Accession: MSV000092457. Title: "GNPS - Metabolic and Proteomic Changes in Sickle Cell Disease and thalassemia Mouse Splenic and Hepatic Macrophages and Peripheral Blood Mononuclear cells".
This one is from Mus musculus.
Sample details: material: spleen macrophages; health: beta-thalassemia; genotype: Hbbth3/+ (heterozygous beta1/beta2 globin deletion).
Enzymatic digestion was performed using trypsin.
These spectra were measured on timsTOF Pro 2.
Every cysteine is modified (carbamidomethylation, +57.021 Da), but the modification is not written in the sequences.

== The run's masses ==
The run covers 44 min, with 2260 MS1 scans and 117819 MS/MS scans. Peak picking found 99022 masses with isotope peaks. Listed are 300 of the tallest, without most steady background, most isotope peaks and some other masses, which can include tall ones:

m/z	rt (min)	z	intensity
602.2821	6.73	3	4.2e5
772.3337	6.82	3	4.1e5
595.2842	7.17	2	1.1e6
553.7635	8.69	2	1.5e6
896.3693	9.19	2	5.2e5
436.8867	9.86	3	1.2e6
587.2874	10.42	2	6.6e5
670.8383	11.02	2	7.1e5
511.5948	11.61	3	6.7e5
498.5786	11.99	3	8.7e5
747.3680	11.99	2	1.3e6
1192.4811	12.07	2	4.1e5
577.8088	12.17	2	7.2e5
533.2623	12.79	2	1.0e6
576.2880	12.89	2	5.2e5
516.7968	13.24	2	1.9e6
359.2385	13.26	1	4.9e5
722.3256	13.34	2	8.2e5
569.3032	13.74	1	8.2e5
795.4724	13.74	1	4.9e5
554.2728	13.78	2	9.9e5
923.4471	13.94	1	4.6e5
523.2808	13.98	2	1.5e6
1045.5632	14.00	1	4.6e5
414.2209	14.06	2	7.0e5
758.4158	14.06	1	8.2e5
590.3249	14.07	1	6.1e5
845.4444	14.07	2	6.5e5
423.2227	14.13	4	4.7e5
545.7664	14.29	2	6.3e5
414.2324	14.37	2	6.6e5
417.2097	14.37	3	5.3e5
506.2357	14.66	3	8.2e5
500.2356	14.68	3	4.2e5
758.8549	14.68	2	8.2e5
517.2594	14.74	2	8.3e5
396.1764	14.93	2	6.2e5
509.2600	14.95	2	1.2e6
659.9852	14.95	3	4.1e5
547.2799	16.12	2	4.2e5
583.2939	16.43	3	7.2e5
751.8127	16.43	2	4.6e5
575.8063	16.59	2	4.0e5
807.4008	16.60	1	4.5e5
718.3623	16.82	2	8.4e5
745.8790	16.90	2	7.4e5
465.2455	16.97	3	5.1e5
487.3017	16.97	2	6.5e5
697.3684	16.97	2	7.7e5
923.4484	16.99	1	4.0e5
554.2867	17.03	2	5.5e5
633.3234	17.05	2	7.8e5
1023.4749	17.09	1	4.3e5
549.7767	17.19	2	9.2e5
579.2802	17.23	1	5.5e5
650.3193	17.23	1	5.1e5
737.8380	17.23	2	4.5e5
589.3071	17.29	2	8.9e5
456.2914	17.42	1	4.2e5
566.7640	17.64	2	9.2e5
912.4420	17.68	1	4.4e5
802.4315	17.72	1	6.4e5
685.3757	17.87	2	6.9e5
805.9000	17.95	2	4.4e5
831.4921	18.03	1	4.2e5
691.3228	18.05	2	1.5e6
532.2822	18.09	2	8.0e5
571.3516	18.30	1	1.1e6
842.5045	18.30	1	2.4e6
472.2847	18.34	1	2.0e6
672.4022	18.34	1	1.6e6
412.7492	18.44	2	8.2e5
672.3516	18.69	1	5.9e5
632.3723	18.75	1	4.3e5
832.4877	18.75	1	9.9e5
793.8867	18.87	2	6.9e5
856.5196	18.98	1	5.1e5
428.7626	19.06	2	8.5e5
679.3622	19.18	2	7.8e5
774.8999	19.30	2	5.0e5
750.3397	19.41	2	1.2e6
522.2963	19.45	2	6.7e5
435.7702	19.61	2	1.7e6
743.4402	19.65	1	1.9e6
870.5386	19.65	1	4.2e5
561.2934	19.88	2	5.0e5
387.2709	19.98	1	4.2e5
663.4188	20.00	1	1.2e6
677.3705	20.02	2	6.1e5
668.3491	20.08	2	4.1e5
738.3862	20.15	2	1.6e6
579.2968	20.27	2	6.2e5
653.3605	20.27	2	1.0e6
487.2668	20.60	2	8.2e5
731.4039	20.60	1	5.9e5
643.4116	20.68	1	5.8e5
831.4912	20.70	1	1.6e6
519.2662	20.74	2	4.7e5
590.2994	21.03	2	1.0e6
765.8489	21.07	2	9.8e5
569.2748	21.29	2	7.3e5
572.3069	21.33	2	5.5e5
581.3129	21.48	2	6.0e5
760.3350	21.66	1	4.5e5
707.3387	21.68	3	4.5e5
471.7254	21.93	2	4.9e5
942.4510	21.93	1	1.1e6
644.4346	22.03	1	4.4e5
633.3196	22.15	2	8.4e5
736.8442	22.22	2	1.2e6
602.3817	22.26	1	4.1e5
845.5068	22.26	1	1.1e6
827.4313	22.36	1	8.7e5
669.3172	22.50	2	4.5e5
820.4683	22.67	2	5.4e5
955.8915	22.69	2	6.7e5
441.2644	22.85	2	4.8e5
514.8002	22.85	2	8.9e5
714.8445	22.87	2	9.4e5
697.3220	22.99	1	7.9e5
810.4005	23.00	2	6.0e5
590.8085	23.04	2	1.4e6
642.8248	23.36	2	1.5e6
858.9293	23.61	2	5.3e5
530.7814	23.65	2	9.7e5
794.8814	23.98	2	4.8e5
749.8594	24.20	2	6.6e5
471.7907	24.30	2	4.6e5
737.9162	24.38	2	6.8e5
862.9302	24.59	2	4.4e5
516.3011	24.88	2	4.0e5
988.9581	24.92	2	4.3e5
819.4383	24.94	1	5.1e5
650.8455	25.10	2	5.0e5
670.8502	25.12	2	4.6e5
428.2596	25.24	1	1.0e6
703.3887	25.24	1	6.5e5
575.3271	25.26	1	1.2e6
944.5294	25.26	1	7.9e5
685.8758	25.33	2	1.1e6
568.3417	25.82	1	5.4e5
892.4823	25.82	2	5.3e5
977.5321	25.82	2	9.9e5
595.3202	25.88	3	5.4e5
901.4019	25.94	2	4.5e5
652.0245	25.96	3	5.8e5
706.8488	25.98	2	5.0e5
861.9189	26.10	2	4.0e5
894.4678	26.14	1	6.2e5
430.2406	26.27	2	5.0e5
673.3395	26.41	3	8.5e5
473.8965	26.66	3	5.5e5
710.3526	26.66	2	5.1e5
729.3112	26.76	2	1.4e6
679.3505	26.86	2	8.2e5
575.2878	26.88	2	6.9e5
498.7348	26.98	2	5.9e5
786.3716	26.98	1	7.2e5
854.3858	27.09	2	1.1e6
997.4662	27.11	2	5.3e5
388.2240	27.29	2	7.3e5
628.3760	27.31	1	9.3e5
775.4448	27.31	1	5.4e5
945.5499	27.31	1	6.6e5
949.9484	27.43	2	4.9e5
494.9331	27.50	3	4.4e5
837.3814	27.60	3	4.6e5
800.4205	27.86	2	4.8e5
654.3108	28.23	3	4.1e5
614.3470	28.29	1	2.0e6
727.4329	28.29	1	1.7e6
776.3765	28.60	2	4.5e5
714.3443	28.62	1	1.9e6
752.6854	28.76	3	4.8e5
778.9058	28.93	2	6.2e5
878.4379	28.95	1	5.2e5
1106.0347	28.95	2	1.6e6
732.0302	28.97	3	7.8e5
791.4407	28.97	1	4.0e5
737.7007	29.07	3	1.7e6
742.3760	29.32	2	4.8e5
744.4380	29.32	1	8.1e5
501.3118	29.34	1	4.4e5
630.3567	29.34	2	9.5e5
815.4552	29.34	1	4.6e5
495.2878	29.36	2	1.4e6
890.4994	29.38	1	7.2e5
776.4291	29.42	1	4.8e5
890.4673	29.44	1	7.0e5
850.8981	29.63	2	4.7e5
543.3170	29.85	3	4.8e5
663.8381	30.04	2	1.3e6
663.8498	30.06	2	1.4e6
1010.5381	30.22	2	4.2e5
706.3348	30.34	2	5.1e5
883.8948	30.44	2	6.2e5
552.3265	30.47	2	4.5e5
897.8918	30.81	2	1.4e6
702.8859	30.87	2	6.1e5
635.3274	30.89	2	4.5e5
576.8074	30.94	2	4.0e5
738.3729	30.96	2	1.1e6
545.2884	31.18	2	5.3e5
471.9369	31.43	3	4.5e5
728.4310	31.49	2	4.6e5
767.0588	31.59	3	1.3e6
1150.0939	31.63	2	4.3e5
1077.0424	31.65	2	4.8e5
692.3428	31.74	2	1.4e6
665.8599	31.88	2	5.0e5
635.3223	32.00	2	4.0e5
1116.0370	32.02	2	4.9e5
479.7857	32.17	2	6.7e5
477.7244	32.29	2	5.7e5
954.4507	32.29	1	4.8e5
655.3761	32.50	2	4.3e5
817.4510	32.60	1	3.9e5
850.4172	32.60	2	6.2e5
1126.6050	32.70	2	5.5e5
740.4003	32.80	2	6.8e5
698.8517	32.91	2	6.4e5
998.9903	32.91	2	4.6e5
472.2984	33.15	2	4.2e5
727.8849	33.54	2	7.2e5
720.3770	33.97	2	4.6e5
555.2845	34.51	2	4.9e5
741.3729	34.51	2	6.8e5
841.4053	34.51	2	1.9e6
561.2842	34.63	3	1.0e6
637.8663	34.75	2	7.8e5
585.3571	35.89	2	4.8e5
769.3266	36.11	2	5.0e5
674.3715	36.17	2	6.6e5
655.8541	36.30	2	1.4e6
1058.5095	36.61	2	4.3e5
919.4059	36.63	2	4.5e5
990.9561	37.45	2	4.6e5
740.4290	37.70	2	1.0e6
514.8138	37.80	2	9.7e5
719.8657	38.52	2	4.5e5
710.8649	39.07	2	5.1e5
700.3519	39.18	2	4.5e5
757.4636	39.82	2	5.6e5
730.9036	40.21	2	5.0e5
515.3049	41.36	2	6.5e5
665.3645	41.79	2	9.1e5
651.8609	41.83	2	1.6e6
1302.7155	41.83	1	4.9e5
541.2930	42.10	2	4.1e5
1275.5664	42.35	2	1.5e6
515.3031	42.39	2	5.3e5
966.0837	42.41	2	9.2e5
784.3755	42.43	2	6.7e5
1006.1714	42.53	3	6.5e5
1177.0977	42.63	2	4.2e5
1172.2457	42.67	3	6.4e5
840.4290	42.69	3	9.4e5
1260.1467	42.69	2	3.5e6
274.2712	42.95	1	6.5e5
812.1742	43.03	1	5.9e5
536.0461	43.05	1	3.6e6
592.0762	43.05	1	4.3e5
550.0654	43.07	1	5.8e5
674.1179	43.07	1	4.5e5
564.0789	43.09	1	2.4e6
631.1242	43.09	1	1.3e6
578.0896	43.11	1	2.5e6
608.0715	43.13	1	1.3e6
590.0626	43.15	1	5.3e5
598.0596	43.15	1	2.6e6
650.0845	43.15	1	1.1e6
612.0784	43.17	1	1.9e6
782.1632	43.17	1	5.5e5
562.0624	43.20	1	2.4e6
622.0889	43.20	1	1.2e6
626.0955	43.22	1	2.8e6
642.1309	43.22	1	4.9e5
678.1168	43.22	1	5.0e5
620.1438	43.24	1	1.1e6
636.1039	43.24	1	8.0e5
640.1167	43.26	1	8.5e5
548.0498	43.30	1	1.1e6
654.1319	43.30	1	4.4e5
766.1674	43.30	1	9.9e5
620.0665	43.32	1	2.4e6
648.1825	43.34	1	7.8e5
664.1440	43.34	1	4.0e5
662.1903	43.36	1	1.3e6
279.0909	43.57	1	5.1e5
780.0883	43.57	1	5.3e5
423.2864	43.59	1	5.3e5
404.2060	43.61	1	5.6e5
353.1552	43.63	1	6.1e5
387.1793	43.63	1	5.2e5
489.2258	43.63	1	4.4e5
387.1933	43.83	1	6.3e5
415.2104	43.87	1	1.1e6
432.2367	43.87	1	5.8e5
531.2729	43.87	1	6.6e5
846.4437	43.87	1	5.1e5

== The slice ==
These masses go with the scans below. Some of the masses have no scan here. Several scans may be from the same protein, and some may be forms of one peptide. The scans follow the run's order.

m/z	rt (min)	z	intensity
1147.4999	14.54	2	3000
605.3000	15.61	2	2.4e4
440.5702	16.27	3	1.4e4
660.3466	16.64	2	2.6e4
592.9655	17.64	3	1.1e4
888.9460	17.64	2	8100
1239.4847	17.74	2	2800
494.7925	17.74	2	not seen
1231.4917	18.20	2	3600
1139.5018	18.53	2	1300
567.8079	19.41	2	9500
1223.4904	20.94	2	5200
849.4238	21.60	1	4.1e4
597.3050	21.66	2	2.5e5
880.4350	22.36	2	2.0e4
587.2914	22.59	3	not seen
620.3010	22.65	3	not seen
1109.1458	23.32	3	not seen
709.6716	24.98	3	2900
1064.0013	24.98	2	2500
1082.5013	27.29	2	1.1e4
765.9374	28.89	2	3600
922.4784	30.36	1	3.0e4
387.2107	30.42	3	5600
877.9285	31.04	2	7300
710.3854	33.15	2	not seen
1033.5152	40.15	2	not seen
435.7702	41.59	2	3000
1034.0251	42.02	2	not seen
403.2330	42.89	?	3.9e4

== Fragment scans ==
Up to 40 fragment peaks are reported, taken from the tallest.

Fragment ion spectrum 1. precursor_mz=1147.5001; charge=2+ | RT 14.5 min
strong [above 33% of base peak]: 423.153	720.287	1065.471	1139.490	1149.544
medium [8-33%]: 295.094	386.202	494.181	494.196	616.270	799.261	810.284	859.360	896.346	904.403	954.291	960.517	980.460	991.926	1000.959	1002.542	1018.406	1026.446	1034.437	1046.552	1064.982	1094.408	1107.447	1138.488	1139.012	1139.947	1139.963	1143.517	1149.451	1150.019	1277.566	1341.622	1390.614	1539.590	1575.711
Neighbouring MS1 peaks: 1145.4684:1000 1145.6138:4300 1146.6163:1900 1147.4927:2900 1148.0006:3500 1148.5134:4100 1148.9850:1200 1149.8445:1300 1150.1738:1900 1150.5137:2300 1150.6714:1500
Interpreted peaks: y2 +EM(ox) at 295.094; y3 +Q at 423.153; y4 +A at 494.196; y6 +PE at 720.287; y12 at 1390.614; b10 at 1018.406; b20^2 at 1064.982; b19-NH3^2 at 991.926; precursor-H2O^2 at 1138.488
Proposed peptide: LNEGNSAM(ox)ANGIEKEPEAQEM(ox) (high)
From: Septin-9 (Septin9, Q80UG5)

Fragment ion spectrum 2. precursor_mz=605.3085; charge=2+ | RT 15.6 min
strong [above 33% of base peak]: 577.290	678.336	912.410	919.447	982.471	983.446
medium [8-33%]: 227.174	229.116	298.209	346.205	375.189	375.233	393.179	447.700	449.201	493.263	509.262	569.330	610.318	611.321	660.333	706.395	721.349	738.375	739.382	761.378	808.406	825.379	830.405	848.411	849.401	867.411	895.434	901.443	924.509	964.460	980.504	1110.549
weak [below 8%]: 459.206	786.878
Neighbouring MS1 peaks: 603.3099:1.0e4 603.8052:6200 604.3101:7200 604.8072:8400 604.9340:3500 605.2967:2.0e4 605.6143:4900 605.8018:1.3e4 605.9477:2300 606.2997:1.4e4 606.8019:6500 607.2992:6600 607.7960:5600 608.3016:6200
Interpreted peaks: y3 +SLR at 375.233; y5 +SD at 577.290; y6 +T at 678.336; y7 +M(ox) at 825.379; y8 +S at 912.410; y9 +A at 983.446; b2 +LI at 227.174; b3 +A at 298.209; y6-H2O at 660.333; y7-CH4SO at 761.378; y8-CH4SO at 848.411; y8-H2O^2 at 447.700; y9-CH4SO at 919.447; b6-CH4SO at 569.330
Proposed peptide: LIASM(ox)TSDSLR (very high)
From: Coagulation factor XIII A chain (F13a1, Q8BH61)
Probably co-isolated: VELEQTYQAK, charge 2, m/z 604.81; its peaks: b2 at 229.116; y3 at 346.205; y5 at 610.318; y6 at 738.375; y7 at 867.411; y8 at 980.504

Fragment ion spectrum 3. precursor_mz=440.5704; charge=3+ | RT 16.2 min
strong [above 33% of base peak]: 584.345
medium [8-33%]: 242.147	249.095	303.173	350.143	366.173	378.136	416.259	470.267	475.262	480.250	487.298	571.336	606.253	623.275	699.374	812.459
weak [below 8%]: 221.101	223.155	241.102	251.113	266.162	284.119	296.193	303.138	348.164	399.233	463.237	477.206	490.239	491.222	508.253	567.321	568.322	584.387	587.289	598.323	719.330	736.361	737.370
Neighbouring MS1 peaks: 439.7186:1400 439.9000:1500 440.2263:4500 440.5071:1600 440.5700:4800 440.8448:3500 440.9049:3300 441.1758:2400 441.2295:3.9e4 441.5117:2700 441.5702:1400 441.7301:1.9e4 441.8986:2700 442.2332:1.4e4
Interpreted peaks: y2 +QR at 303.173; y3 +L at 416.259; y4 +A at 487.298; y5 +P at 584.345; y6 +D at 699.374; y7 +L at 812.459; y8^2 +H at 475.262; b2 +LQ at 242.147; b4 +EH at 508.253; b6 +LD at 736.361; y3-NH3 at 399.233; y4-NH3 at 470.267; y5-NH3 at 567.321; b4-H2O at 490.239; b4-NH3 at 491.222; b6-NH3 at 719.330; a4 at 480.250; int(HLD) at 366.173
Proposed peptide: LQEHLDPALQR (very high)
From: Bifunctional polynucleotide phosphatase/kinase (Pnkp, Q9JLV6)

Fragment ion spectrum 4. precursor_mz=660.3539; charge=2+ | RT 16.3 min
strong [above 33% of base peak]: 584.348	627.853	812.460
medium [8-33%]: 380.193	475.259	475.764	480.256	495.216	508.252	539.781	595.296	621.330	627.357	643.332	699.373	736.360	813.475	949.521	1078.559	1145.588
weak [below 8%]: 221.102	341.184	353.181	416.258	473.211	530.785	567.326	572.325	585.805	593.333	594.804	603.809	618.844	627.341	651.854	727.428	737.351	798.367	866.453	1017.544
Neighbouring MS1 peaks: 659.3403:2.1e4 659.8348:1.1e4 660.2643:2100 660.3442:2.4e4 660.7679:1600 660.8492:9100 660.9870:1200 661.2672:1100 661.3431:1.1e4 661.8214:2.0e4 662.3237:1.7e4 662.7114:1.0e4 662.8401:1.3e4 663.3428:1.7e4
The same neutral mass as scan 3, in a different charge state and at about the same time. The peaks in common include scan 3's b4, b6, y3, y5, y6, y7 and y8^2.
Interpreted peaks: y3 +LQR at 416.258; y5 +PA at 584.348; y6 +D at 699.373; y7 +L at 812.460; y8 +H at 949.521; y8^2 at 475.259; y9 +E at 1078.559; y9^2 at 539.781; y10^2 +Q at 603.809; b4 at 508.252; b5 +L at 621.330; b6 +D at 736.360; b9 +PAL at 1017.544; b10 +Q at 1145.588; y5-NH3 at 567.326; y6-H2O^2 at 341.184; y9-H2O^2 at 530.785; y10-H2O^2 at 594.804; y10-NH3^2 at 595.296; b3-H2O at 353.181; a4 at 480.256; a5 at 593.333; int(EHL) at 380.193; int(EHLD) at 495.216
Proposed peptide: LQEHLDPALQR (very high)
From: Bifunctional polynucleotide phosphatase/kinase (Pnkp, Q9JLV6)

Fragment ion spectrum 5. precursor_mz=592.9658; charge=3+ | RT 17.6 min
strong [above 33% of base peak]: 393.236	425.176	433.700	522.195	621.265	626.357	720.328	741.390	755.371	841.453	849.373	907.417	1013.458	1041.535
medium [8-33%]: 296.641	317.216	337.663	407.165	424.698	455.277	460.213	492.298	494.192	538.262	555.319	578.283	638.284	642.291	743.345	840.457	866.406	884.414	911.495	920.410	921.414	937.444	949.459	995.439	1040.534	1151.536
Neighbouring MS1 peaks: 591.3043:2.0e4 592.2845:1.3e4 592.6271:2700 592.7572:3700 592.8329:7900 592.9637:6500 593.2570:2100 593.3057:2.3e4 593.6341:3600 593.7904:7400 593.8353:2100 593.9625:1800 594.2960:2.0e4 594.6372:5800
Interpreted peaks: y3 +IGK at 317.216; y5 +TH at 555.319; y6 +A at 626.357; y7 +D at 741.390; y8 +V at 840.457; y9 +A at 911.495; y10 +E at 1040.534; b6 at 638.284; b8 +VE at 866.406; b8^2 at 433.700; b9 +A at 937.444; b11 +VD at 1151.536; b5-NH3 at 522.195; b6-NH3 at 621.265; b7-NH3 at 720.328; b8-NH3 at 849.373; b8-H2O^2 at 424.698; b9-NH3 at 920.410; b9-H2O^2 at 460.213; int(DATH) at 425.176; b9-NH3 M+1 at 921.414
Proposed peptide: QDGTHVVEAVDATHIGK (very high)
From: Coagulation factor XIII A chain (F13a1, Q8BH61)

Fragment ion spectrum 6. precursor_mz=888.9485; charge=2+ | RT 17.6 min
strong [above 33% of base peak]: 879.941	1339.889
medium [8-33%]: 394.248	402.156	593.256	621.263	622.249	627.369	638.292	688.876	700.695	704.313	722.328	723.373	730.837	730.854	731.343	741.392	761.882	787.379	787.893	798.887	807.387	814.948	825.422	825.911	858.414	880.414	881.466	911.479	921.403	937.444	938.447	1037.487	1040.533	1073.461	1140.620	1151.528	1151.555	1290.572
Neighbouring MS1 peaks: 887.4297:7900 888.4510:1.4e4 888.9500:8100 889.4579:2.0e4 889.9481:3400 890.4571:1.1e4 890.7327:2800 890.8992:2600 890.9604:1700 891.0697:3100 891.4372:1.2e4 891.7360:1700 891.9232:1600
The same neutral mass as scan 5, in a different charge state and at about the same time. The peaks in common include scan 5's b6, b9, b11, y7, y9 and y10.
Interpreted peaks: y7 at 741.392; y9 +AV at 911.479; y10 +E at 1040.533; b4 at 402.156; b6 +HV at 638.292; b9 +VEA at 937.444; b11 +VD at 1151.528; b14^2 +ATH at 730.837; b15^2 +I at 787.379; y7-H2O at 723.373; b6-NH3 at 621.263; b14-NH3^2 at 722.328; b16-NH3^2 at 807.387; precursor-H2O^2 at 879.941; b14^2 M+1 at 731.343; b9 M+1 at 938.447
Proposed peptide: QDGTHVVEAVDATHIGK (very high)
From: Coagulation factor XIII A chain (F13a1, Q8BH61)

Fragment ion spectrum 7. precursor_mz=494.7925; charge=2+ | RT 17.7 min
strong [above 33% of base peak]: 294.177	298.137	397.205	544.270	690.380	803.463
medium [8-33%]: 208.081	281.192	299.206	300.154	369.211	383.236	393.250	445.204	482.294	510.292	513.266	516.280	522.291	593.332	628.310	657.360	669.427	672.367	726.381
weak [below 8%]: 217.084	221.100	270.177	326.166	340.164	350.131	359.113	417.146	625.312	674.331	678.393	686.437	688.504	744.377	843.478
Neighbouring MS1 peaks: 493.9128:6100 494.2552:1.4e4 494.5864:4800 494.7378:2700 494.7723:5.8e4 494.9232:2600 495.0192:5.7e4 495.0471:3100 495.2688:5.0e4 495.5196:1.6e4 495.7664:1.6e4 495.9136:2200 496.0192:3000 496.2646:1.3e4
Interpreted peaks: y2 +FK at 294.177; y3 +V at 393.250; y4 +E at 522.291; y5 +A at 593.332; y6 +P at 690.380; y7 +L at 803.463; b3 +GKL at 299.206; y6-H2O at 672.367; b3-H2O at 281.192; int(PAE) at 298.137; int(AEV) at 300.154; int(PAEV) at 397.205
Proposed peptide: GKLPAEVFK (very high)
From: Bifunctional polynucleotide phosphatase/kinase (Pnkp, Q9JLV6)

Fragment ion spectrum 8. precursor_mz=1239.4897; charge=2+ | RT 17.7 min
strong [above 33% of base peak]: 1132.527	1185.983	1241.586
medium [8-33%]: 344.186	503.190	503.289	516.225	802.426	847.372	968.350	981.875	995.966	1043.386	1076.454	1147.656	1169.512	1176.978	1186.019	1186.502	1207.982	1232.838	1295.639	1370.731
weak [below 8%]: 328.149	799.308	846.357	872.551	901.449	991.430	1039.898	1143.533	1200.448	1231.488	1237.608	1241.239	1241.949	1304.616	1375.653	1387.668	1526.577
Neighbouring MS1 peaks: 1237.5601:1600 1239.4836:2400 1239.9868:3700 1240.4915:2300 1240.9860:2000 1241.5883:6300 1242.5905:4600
Interpreted peaks: none made
Proposed peptide: not identified

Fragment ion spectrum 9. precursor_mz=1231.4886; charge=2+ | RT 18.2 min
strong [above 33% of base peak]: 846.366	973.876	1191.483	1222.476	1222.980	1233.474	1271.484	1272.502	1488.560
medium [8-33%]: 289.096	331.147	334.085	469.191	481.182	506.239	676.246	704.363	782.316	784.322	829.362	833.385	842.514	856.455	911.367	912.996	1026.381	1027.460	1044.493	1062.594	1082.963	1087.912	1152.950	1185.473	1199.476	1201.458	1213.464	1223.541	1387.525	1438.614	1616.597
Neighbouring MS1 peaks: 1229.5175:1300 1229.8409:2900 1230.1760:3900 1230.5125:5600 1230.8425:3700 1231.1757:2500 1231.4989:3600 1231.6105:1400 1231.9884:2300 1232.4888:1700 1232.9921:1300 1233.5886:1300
Interpreted peaks: y4 at 506.239; y6 +EM(ox) at 782.316; y7 +E at 911.367; y8 +D at 1026.381; y11 +SGT at 1271.484; y14 +ETD at 1616.597; y17^2 +CGI at 973.876; y19^2 +LD at 1087.912; b8 at 846.366; b11 +ETD at 1191.483; precursor-H2O^2 at 1222.476; precursor-NH3^2 at 1222.980; int(CQ) at 289.096
Proposed peptide: GTELDCGIETDSGTDEEM(ox)ACQK (high)
From: Caspase-3 (Casp3, P70677)

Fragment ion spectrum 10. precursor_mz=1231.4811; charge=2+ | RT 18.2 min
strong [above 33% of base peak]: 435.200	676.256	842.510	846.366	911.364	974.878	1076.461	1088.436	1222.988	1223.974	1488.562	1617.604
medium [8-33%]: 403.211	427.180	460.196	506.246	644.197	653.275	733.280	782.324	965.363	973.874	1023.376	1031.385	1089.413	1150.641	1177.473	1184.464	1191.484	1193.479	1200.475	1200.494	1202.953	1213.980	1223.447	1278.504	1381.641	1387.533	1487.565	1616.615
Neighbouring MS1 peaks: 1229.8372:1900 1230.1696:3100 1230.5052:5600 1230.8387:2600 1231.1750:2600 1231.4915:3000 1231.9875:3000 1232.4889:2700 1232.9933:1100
Same precursor as scan 9 and at about the same time. Shared peaks include that scan's b8, b11, y4, y6, y7, y14 and y17^2.
Interpreted peaks: y3 +CQK at 435.200; y4 +A at 506.246; y5 +M(ox) at 653.275; y6 +E at 782.324; y7 +E at 911.364; y10 +GTD at 1184.464; y13 +TDS at 1487.565; y14 +E at 1616.615; y17^2 +CGI at 973.874; y18^2 +D at 1031.385; y21^2 +TEL at 1202.953; b6 at 676.256; b7 +G at 733.280; b8 +I at 846.366; b10 +ET at 1076.461; b11 +D at 1191.484; b12 +S at 1278.504; y17-NH3^2 at 965.363; precursor-NH3^2 at 1222.988; y13 M+1 at 1488.562
Proposed peptide: GTELDCGIETDSGTDEEM(ox)ACQK (very high)
From: Caspase-3 (Casp3, P70677)

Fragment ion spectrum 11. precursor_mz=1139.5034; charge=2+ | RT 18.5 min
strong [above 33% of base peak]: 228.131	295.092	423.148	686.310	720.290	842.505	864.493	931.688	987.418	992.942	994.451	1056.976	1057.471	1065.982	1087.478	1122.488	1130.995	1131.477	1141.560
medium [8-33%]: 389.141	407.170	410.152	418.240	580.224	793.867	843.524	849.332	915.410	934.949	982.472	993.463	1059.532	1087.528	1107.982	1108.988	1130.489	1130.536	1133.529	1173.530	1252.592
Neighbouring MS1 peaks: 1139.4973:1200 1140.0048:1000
Compared with scan 1, this peptide measures about 15.99 Da lighter. Shared peaks include that scan's y2, y3 and y6. Shifted by that mass, divided by the ion's charge: that scan's b20^2 to 1056.976.
Interpreted peaks: y2 +EM(ox) at 295.092; y3 +Q at 423.148; y6 +PEA at 720.290; y7 +E at 849.332; b2 +LN at 228.131; b7 at 686.310; b20^2 at 1056.976; precursor-H2O^2 at 1130.489; precursor-NH3^2 at 1130.995; b20^2 M+1 at 1057.471
Proposed peptide: LNEGNSAMANGIEKEPEAQEM(ox) (high)
From: Septin-9 (Septin9, Q80UG5)

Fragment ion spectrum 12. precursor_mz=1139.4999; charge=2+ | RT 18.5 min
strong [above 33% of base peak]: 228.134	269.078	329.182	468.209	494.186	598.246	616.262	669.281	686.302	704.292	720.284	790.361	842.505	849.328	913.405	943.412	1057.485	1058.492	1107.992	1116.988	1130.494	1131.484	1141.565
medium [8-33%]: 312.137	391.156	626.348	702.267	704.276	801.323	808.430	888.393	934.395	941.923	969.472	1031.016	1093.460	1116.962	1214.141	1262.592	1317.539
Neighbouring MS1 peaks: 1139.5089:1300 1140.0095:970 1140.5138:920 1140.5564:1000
Interpreted peaks: y6 at 704.292; b2 +LN at 228.134; b7 at 686.302; y8-H2O at 943.412; b6-NH3 at 598.246; b7-NH3 at 669.281; a3 at 329.182; precursor-H2O^2 at 1130.494
Proposed peptide: LNEGNSAM(ox)ANGIEKEPEAQEM (low); else LNEGNSAMANGIEKEPEAQEM(ox) (very low)
The fragments leave the site open.
From: Septin-9 (Septin9, Q80UG5), if the peptide is right

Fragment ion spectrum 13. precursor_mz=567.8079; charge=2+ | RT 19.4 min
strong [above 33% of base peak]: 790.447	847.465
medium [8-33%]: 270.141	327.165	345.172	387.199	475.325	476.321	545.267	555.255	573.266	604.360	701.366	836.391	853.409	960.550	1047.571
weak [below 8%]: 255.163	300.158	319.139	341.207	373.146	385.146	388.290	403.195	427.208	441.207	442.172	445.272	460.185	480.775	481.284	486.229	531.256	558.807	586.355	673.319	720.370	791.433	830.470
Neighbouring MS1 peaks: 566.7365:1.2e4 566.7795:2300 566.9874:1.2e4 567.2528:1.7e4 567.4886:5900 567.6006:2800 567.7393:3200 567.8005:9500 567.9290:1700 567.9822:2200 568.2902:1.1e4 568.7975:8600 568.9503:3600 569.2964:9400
Interpreted peaks: y3 +LKK at 388.290; y4 +S at 475.325; y5 +E at 604.360; y6 +W at 790.447; y7 +G at 847.465; y8 +L at 960.550; y8^2 at 480.775; y9 +S at 1047.571; b4 at 345.172; b5 +W at 531.256; y5-H2O at 586.355; b3-H2O at 270.141; b4-H2O at 327.165; precursor-H2O^2 at 558.807; int(GWES) at 460.185
Proposed peptide: SSLGWESLKK (very high)
From: Bifunctional polynucleotide phosphatase/kinase (Pnkp, Q9JLV6)

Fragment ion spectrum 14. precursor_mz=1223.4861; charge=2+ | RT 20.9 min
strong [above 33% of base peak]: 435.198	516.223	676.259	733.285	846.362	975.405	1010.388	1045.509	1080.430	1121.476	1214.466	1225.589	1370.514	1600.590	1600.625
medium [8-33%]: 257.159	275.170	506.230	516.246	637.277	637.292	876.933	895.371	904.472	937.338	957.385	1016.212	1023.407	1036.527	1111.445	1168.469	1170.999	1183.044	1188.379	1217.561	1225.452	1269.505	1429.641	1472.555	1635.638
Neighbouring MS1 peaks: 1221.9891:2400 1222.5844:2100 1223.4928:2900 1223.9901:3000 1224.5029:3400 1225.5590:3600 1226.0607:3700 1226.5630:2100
Compared with scan 10, the neutral mass is about 15.99 Da lighter. Shared peaks include scan 10's b6, b7, b8 and y3. Moved by the same mass, divided by the ion's charge: scan 10's y5 to 637.277, y7 to 895.371, y10 to 1168.469, y14 to 1600.625, y18^2 to 1023.407.
Interpreted peaks: y2 +QK at 275.170; y3 +C at 435.198; y4 +A at 506.230; y5 +M at 637.277; y7 +EE at 895.371; y8 +D at 1010.388; y9 +T at 1111.445; y10 +G at 1168.469; y12 +DS at 1370.514; y14 +ET at 1600.625; y18^2 at 1023.407; b5 at 516.223; b6 +C at 676.259; b7 +G at 733.285; b8 +I at 846.362; b9 +E at 975.405; y2-H2O at 257.159; b9-H2O at 957.385; precursor-H2O^2 at 1214.466
Proposed peptide: GTELDCGIETDSGTDEEMACQK (very high)
From: Caspase-3 (Casp3, P70677)

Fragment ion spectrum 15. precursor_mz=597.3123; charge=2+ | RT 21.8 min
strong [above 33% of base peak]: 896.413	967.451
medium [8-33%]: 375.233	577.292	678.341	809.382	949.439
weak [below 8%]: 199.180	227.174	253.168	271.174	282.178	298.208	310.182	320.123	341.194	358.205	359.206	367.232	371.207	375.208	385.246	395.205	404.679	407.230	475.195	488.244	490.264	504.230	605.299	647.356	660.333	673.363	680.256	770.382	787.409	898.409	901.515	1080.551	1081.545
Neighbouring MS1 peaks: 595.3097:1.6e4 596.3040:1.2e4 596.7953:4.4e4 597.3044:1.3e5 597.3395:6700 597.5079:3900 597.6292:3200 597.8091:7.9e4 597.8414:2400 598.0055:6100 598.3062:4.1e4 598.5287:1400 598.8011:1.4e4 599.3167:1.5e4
Relative to scan 2, the neutral mass is about 15.99 Da lighter. The peaks in common include scan 2's b2, b3, y3, y5 and y6. Shifted by that mass: scan 2's y7 to 809.382, y8 to 896.413, y9 to 967.451.
Interpreted peaks: y3 +SLR at 375.233; y4 +D at 490.264; y5 +S at 577.292; y6 +T at 678.341; y7 +M at 809.382; y8 +S at 896.413; y9 +A at 967.451; y10 +I at 1080.551; b2 +LI at 227.174; b3 +A at 298.208; b4 +S at 385.246; y2-NH3 at 271.174; y3-NH3 at 358.205; y6-H2O at 660.333; y9-H2O at 949.439; b4-H2O at 367.232; a2 at 199.180; y10 M+1 at 1081.545
Proposed peptide: LIASMTSDSLR (very high)
From: Coagulation factor XIII A chain (F13a1, Q8BH61)

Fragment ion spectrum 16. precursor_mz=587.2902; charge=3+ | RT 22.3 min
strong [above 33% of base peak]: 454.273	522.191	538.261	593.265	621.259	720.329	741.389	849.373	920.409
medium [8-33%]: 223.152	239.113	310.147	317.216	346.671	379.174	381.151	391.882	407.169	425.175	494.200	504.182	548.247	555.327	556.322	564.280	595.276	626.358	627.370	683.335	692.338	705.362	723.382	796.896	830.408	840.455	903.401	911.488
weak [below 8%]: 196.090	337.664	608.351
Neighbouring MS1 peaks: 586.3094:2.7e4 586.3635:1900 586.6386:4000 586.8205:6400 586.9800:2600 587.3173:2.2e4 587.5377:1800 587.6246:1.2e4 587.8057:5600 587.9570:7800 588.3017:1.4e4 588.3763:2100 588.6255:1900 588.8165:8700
Compared with scan 5, this peptide measures about 17.03 Da lighter. Recurring here: scan 5's y3, y5, y6, y7, y8 and y9. Shifted by that mass: that scan's b6 to 621.259, b8 to 849.373, b9 to 920.409.
Interpreted peaks: y3 +IGK at 317.216; y4 +H at 454.273; y5 +T at 555.327; y6 +A at 626.358; y7 +D at 741.389; y8 +V at 840.455; y9 +A at 911.488; b5 at 522.191; b6 +V at 621.259; b7 +V at 720.329; b8 +E at 849.373; b9 +A at 920.409; y6-H2O at 608.351; y7-H2O at 723.382; b5-H2O at 504.182; a5 at 494.200; a6 at 593.265; a7 at 692.338; int(TH) at 239.113; int(DATH) at 425.175
Proposed peptide: (pyro)-QDGTHVVEAVDATHIGK (very high)
From: Coagulation factor XIII A chain (F13a1, Q8BH61)

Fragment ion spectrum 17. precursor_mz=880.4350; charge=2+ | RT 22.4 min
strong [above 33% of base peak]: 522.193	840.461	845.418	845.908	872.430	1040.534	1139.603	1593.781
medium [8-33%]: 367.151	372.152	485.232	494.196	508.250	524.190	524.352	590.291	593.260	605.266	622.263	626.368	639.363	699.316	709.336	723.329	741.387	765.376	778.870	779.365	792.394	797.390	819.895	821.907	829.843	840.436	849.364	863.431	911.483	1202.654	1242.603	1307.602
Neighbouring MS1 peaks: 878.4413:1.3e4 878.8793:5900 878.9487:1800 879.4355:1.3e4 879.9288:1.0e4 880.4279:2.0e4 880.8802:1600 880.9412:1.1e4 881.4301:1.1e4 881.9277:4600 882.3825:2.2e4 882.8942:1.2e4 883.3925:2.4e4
Same neutral mass as scan 16, in a different charge state and at about the same time. Shared peaks include that scan's b5, b8, y6, y7, y8 and y9.
Interpreted peaks: y6 at 626.368; y7 +D at 741.387; y8 +V at 840.461; y9 +A at 911.483; y10 +E at 1040.534; y11 +V at 1139.603; b5 at 522.193; b8 +VVE at 849.364; b15^2 at 778.870; a5 at 494.196; b15^2 M+1 at 779.365
Proposed peptide: (pyro)-QDGTHVVEAVDATHIGK (very high)
From: Coagulation factor XIII A chain (F13a1, Q8BH61)

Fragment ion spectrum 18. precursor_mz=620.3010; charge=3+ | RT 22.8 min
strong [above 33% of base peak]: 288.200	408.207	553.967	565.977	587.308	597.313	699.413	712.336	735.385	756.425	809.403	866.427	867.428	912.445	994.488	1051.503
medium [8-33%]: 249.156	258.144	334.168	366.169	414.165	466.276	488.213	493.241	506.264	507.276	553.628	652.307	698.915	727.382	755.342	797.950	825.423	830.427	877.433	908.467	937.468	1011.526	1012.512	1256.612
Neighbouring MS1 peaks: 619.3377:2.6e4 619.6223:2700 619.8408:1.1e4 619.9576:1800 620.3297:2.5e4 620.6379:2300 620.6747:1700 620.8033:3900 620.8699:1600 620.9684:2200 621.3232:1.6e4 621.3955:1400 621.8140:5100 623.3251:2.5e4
Interpreted peaks: y2 +IR at 288.200; y5 +GHD at 597.313; y6 +D at 712.336; y7 +L at 825.423; y8 +S at 912.445; y9 +V at 1011.526; y9^2 at 506.264; y12 +SGT at 1256.612; y9-NH3 at 994.488; a2 at 249.156; int(GTV) at 258.144; int(DPNS) at 414.165
Proposed peptide: LYDPNSGTVSLDGHDIR (high)
From: ATP-binding cassette sub-family B member 10, mitochondrial (Abcb10, Q9JI39)

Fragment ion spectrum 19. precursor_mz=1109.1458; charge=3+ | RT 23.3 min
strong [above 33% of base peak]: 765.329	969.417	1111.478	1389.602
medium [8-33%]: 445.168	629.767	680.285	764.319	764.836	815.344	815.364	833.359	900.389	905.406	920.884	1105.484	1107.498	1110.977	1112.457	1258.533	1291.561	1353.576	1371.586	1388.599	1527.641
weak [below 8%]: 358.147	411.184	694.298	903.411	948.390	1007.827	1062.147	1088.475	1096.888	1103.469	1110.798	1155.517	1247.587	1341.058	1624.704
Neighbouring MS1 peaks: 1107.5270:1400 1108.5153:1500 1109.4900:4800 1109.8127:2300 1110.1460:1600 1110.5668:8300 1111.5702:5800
Interpreted peaks: y8 at 903.411; y11 +PEE at 1258.533; y11^2 at 629.767; y14 +PGD at 1527.641; y14^2 at 764.319; y17^2 +PDT at 920.884; y18^2 +P at 969.417; y21^2 +PDA at 1110.977; y26^2 at 1341.058; b3 +WEE at 445.168; b7 at 833.359; b10 +GSQ at 1105.484; b13 +PDA at 1388.599; b7-H2O at 815.364; b13-NH3 at 1371.586; precursor-NH3^3 at 1103.469; int(PPDT) at 411.184; y21^2 M+1 at 1111.478; b13 M+1 at 1389.602
Proposed peptide: WEELSTSGSQPDAPPDTPGDPEEGEDTEPQK (high)
From: Bifunctional polynucleotide phosphatase/kinase (Pnkp, Q9JLV6)

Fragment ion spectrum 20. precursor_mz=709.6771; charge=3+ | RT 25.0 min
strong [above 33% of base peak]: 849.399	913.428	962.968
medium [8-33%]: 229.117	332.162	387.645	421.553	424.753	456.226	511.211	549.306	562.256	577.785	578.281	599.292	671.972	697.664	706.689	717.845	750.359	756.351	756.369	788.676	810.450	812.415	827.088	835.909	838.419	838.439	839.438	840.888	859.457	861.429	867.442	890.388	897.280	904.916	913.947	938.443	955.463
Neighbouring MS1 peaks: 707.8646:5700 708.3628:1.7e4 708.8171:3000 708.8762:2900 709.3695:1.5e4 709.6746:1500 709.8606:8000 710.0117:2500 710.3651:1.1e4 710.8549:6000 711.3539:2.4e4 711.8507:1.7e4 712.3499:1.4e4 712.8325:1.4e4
Interpreted peaks: y4 at 456.226; y7 +PWV at 838.439; y9^2 +CR at 577.785; y12^2 +EEV at 756.369; y13^2 +W at 849.399; y14^2 +Q at 913.428; y15^2 +V at 962.968; y13-NH3^2 at 840.888; y14-NH3^2 at 904.916; b5-NH3 at 599.292; b8-H2O at 955.463; int(EV) at 229.117
Proposed peptide: TTVQWEEVCRPWVSGHR (high)
From: Coagulation factor XIII A chain (F13a1, Q8BH61)

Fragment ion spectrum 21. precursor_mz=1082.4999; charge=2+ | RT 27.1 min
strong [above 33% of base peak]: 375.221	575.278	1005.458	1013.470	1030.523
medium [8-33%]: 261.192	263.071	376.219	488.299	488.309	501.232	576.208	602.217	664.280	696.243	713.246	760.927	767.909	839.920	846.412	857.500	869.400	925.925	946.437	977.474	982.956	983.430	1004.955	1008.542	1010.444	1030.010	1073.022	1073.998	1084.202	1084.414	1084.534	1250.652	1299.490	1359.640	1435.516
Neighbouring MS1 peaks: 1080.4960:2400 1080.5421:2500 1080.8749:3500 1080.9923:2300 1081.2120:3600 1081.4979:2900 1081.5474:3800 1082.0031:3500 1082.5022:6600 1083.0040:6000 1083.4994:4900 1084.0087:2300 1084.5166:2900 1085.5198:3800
Interpreted peaks: y5 at 575.278; y10 at 1030.523; y13 +EAE at 1359.640; b9 at 1005.458; y10-NH3 at 1013.470; precursor-NH3^2 at 1073.998
Proposed peptide: DDQGILYEAEPTSAVPSESR (low)
From: Serine/threonine-protein kinase VRK3 (Vrk3, Q8K3G5), if the peptide is right

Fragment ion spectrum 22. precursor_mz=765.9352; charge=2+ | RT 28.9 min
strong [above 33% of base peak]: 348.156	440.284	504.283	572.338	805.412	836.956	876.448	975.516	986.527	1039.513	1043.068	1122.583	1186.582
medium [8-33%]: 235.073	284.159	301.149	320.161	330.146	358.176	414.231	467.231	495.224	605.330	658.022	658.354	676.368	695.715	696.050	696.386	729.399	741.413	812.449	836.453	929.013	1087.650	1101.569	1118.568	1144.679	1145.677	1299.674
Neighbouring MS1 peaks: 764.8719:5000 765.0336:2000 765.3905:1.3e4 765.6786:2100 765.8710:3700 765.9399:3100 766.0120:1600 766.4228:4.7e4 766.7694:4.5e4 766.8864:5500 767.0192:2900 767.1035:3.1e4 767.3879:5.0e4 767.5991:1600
Interpreted peaks: none made
Proposed peptide: no confident match

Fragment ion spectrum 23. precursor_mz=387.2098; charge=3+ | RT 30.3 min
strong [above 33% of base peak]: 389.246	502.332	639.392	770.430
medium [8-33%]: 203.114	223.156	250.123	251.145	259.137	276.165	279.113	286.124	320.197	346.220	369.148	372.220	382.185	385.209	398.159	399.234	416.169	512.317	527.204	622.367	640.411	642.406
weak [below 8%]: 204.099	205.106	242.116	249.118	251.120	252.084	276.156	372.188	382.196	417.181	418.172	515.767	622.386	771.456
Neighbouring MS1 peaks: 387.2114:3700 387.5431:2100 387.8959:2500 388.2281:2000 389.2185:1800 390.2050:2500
Interpreted peaks: y2 +TR at 276.165; y3 +L at 389.246; y4 +I at 502.332; y5 +H at 639.392; y5^2 at 320.197; y6 +M at 770.430; y2-NH3 at 259.137; y3-NH3 at 372.220; y5-NH3 at 622.367; b3-H2O at 372.188; int(FM-CO) at 251.120; int(FM) at 279.113
Proposed peptide: LEFMHILTR (very high)
From: Caspase-3 (Casp3, P70677)

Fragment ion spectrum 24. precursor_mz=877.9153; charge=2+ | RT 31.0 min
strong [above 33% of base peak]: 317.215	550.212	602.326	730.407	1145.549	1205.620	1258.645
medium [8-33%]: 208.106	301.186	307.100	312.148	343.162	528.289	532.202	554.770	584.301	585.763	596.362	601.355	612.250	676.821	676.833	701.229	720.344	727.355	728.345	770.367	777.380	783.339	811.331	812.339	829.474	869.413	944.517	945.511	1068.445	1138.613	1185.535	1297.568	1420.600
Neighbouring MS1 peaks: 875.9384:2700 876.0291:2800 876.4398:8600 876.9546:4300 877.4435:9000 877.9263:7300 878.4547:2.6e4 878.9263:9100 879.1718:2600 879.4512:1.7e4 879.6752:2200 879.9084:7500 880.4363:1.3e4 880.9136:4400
Interpreted peaks: y3 +LGK at 317.215; y6 +NAV at 601.355; y7 +E at 730.407; y8 +V at 829.474; y9 +D at 944.517; y11 +NF at 1205.620; y12^2 +M(ox) at 676.833; y13^2 +T at 727.355; b5 at 550.212; b7 +NF at 811.331; b5-H2O at 532.202; b13-H2O at 1420.600; a7 at 783.339; precursor-NH3^2 at 869.413; int(VEN) at 343.162
Proposed peptide: SDVTM(ox)NFDVENAVLGK (very high)
From: Coagulation factor XIII A chain (F13a1, Q8BH61)

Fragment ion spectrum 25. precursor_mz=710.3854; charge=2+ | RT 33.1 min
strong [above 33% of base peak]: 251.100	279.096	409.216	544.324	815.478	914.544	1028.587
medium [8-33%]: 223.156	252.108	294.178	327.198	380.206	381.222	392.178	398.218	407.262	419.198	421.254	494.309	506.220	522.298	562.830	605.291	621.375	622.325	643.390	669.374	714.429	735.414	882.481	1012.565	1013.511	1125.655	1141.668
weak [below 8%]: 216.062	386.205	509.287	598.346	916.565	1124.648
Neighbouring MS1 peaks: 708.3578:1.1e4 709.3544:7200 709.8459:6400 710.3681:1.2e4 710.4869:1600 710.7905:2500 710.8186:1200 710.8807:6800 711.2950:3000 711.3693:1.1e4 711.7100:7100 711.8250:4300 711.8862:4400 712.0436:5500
Interpreted peaks: y2 +FK at 294.178; y3 +L at 407.262; y4 +H at 544.324; y5 +V at 643.390; y6 +A at 714.429; y7 +T at 815.478; y8 +V at 914.544; y9 +N at 1028.587; y10 +L at 1141.668; b2 +DY at 279.096; b3 +L at 392.178; b4 +N at 506.220; b5 +V at 605.291; b9 at 1013.511; y10-NH3 at 1124.648; y10-NH3^2 at 562.830; a2 at 251.100; int(NVTA) at 386.205; int(HLF) at 398.218; int(TAVH) at 409.216; int(AVHL) at 421.254; y10-NH3 M+1 at 1125.655
Proposed peptide: DYLNVTAVHLFK (very high)
From: Coagulation factor XIII A chain (F13a1, Q8BH61)

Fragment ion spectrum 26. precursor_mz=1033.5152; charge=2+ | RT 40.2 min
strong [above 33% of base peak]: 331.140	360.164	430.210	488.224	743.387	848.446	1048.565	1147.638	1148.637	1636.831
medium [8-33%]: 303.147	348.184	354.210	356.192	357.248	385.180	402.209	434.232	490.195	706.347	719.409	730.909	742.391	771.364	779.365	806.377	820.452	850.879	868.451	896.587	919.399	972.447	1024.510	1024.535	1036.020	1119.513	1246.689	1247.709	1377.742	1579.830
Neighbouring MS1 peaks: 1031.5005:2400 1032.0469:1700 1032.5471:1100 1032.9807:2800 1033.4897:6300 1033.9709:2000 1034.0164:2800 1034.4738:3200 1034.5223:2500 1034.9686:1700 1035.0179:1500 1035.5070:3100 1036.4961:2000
Interpreted peaks: y3 +PLK at 357.248; y6 +FTN at 719.409; y7 +E at 848.446; y9 +TV at 1048.565; y10 +V at 1147.638; y11 +V at 1246.689; y12 +M at 1377.742; y15 +GSD at 1636.831; y16^2 +V at 868.451; b4 at 331.140; b5 +V at 430.210; b10 at 919.399; b12 +VT at 1119.513; a4 at 303.147; precursor-H2O^2 at 1024.510; y10 M+1 at 1148.637
Proposed peptide: GAAMVGSDMVVTVEFTNPLK (very high)
From: Coagulation factor XIII A chain (F13a1, Q8BH61)

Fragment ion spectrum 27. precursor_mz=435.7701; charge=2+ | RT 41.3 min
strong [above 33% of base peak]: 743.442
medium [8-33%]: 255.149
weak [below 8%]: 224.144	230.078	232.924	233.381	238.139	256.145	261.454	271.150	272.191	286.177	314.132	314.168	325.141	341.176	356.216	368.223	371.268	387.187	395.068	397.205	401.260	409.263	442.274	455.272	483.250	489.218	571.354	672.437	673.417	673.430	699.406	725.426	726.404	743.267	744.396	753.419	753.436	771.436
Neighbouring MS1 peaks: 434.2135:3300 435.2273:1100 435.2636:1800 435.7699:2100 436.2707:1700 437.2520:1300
Interpreted peaks: none made
Proposed peptide: unidentified

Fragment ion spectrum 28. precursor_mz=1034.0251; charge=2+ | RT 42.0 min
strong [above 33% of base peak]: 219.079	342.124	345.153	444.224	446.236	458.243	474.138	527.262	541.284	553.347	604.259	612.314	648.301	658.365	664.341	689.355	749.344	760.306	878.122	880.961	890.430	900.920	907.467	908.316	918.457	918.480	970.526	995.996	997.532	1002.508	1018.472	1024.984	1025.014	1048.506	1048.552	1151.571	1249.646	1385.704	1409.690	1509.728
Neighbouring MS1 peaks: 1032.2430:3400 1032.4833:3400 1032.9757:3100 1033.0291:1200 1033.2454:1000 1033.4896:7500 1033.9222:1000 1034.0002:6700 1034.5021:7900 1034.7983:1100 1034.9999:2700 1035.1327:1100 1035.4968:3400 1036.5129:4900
Interpreted peaks: y10 at 1002.508; y14 at 1509.728; b3 +LCA at 345.153; b4 +V at 444.224; b6 +LT at 658.365; precursor-NH3^2 at 1025.014
Proposed peptide: LCAVLTCVFLCGAAANGIR picked at isotope +1 (low)
From: ATP-binding cassette sub-family B member 10, mitochondrial (Abcb10, Q9JI39), if the peptide is right

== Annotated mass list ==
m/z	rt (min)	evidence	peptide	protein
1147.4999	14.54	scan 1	LNEGNSAM(ox)ANGIEKEPEAQEM(ox)	Septin9
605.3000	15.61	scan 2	LIASM(ox)TSDSLR	F13a1
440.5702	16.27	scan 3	LQEHLDPALQR	Pnkp
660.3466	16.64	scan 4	LQEHLDPALQR	Pnkp
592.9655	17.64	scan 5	QDGTHVVEAVDATHIGK	F13a1
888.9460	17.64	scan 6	QDGTHVVEAVDATHIGK	F13a1
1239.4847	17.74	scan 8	unlabelled	-
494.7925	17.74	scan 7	GKLPAEVFK	Pnkp
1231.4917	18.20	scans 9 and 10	GTELDCGIETDSGTDEEM(ox)ACQK	Casp3
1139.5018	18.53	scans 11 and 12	LNEGNSAMANGIEKEPEAQEM(ox)	Septin9
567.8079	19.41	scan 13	SSLGWESLKK	Pnkp
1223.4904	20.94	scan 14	GTELDCGIETDSGTDEEMACQK	Casp3
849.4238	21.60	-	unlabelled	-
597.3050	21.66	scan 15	LIASMTSDSLR	F13a1
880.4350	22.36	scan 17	(pyro)-QDGTHVVEAVDATHIGK	F13a1
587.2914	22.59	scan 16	(pyro)-QDGTHVVEAVDATHIGK	F13a1
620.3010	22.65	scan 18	LYDPNSGTVSLDGHDIR	Abcb10
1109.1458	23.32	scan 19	WEELSTSGSQPDAPPDTPGDPEEGEDTEPQK	Pnkp
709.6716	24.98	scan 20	TTVQWEEVCRPWVSGHR	F13a1
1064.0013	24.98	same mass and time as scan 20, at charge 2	TTVQWEEVCRPWVSGHR	F13a1
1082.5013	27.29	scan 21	DDQGILYEAEPTSAVPSESR (uncertain)	Vrk3, if the peptide is right
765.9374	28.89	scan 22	unlabelled	-
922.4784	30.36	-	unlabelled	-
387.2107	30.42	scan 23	LEFMHILTR	Casp3
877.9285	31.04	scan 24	SDVTM(ox)NFDVENAVLGK	F13a1
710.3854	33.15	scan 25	DYLNVTAVHLFK	F13a1
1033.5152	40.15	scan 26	GAAMVGSDMVVTVEFTNPLK	F13a1
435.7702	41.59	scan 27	unlabelled	-
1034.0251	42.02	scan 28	LCAVLTCVFLCGAAANGIR picked at isotope +1 (only a guess)	Abcb10, if the peptide is right
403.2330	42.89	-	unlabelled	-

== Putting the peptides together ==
- Scans 2, 5, 6, 15, 16, 17, 20, 24, 25 and 26: 6 peptides of Coagulation factor XIII A chain (F13a1, Q8BH61). These scans cover residues 44-55, 447-463, 517-532, 639-658, 688-704 and 706-716 of its 732 residues.
- Scans 3, 4, 7, 13 and 19: 4 peptides of Bifunctional polynucleotide phosphatase/kinase (Pnkp, Q9JLV6). These scans cover residues 106-136, 142-151, 224-232 and 504-514 of its 522 residues.
- Scans 9, 10, 14 and 23: 2 peptides of Caspase-3 (Casp3, P70677). These scans cover residues 165-186 and 230-238 of its 277 residues.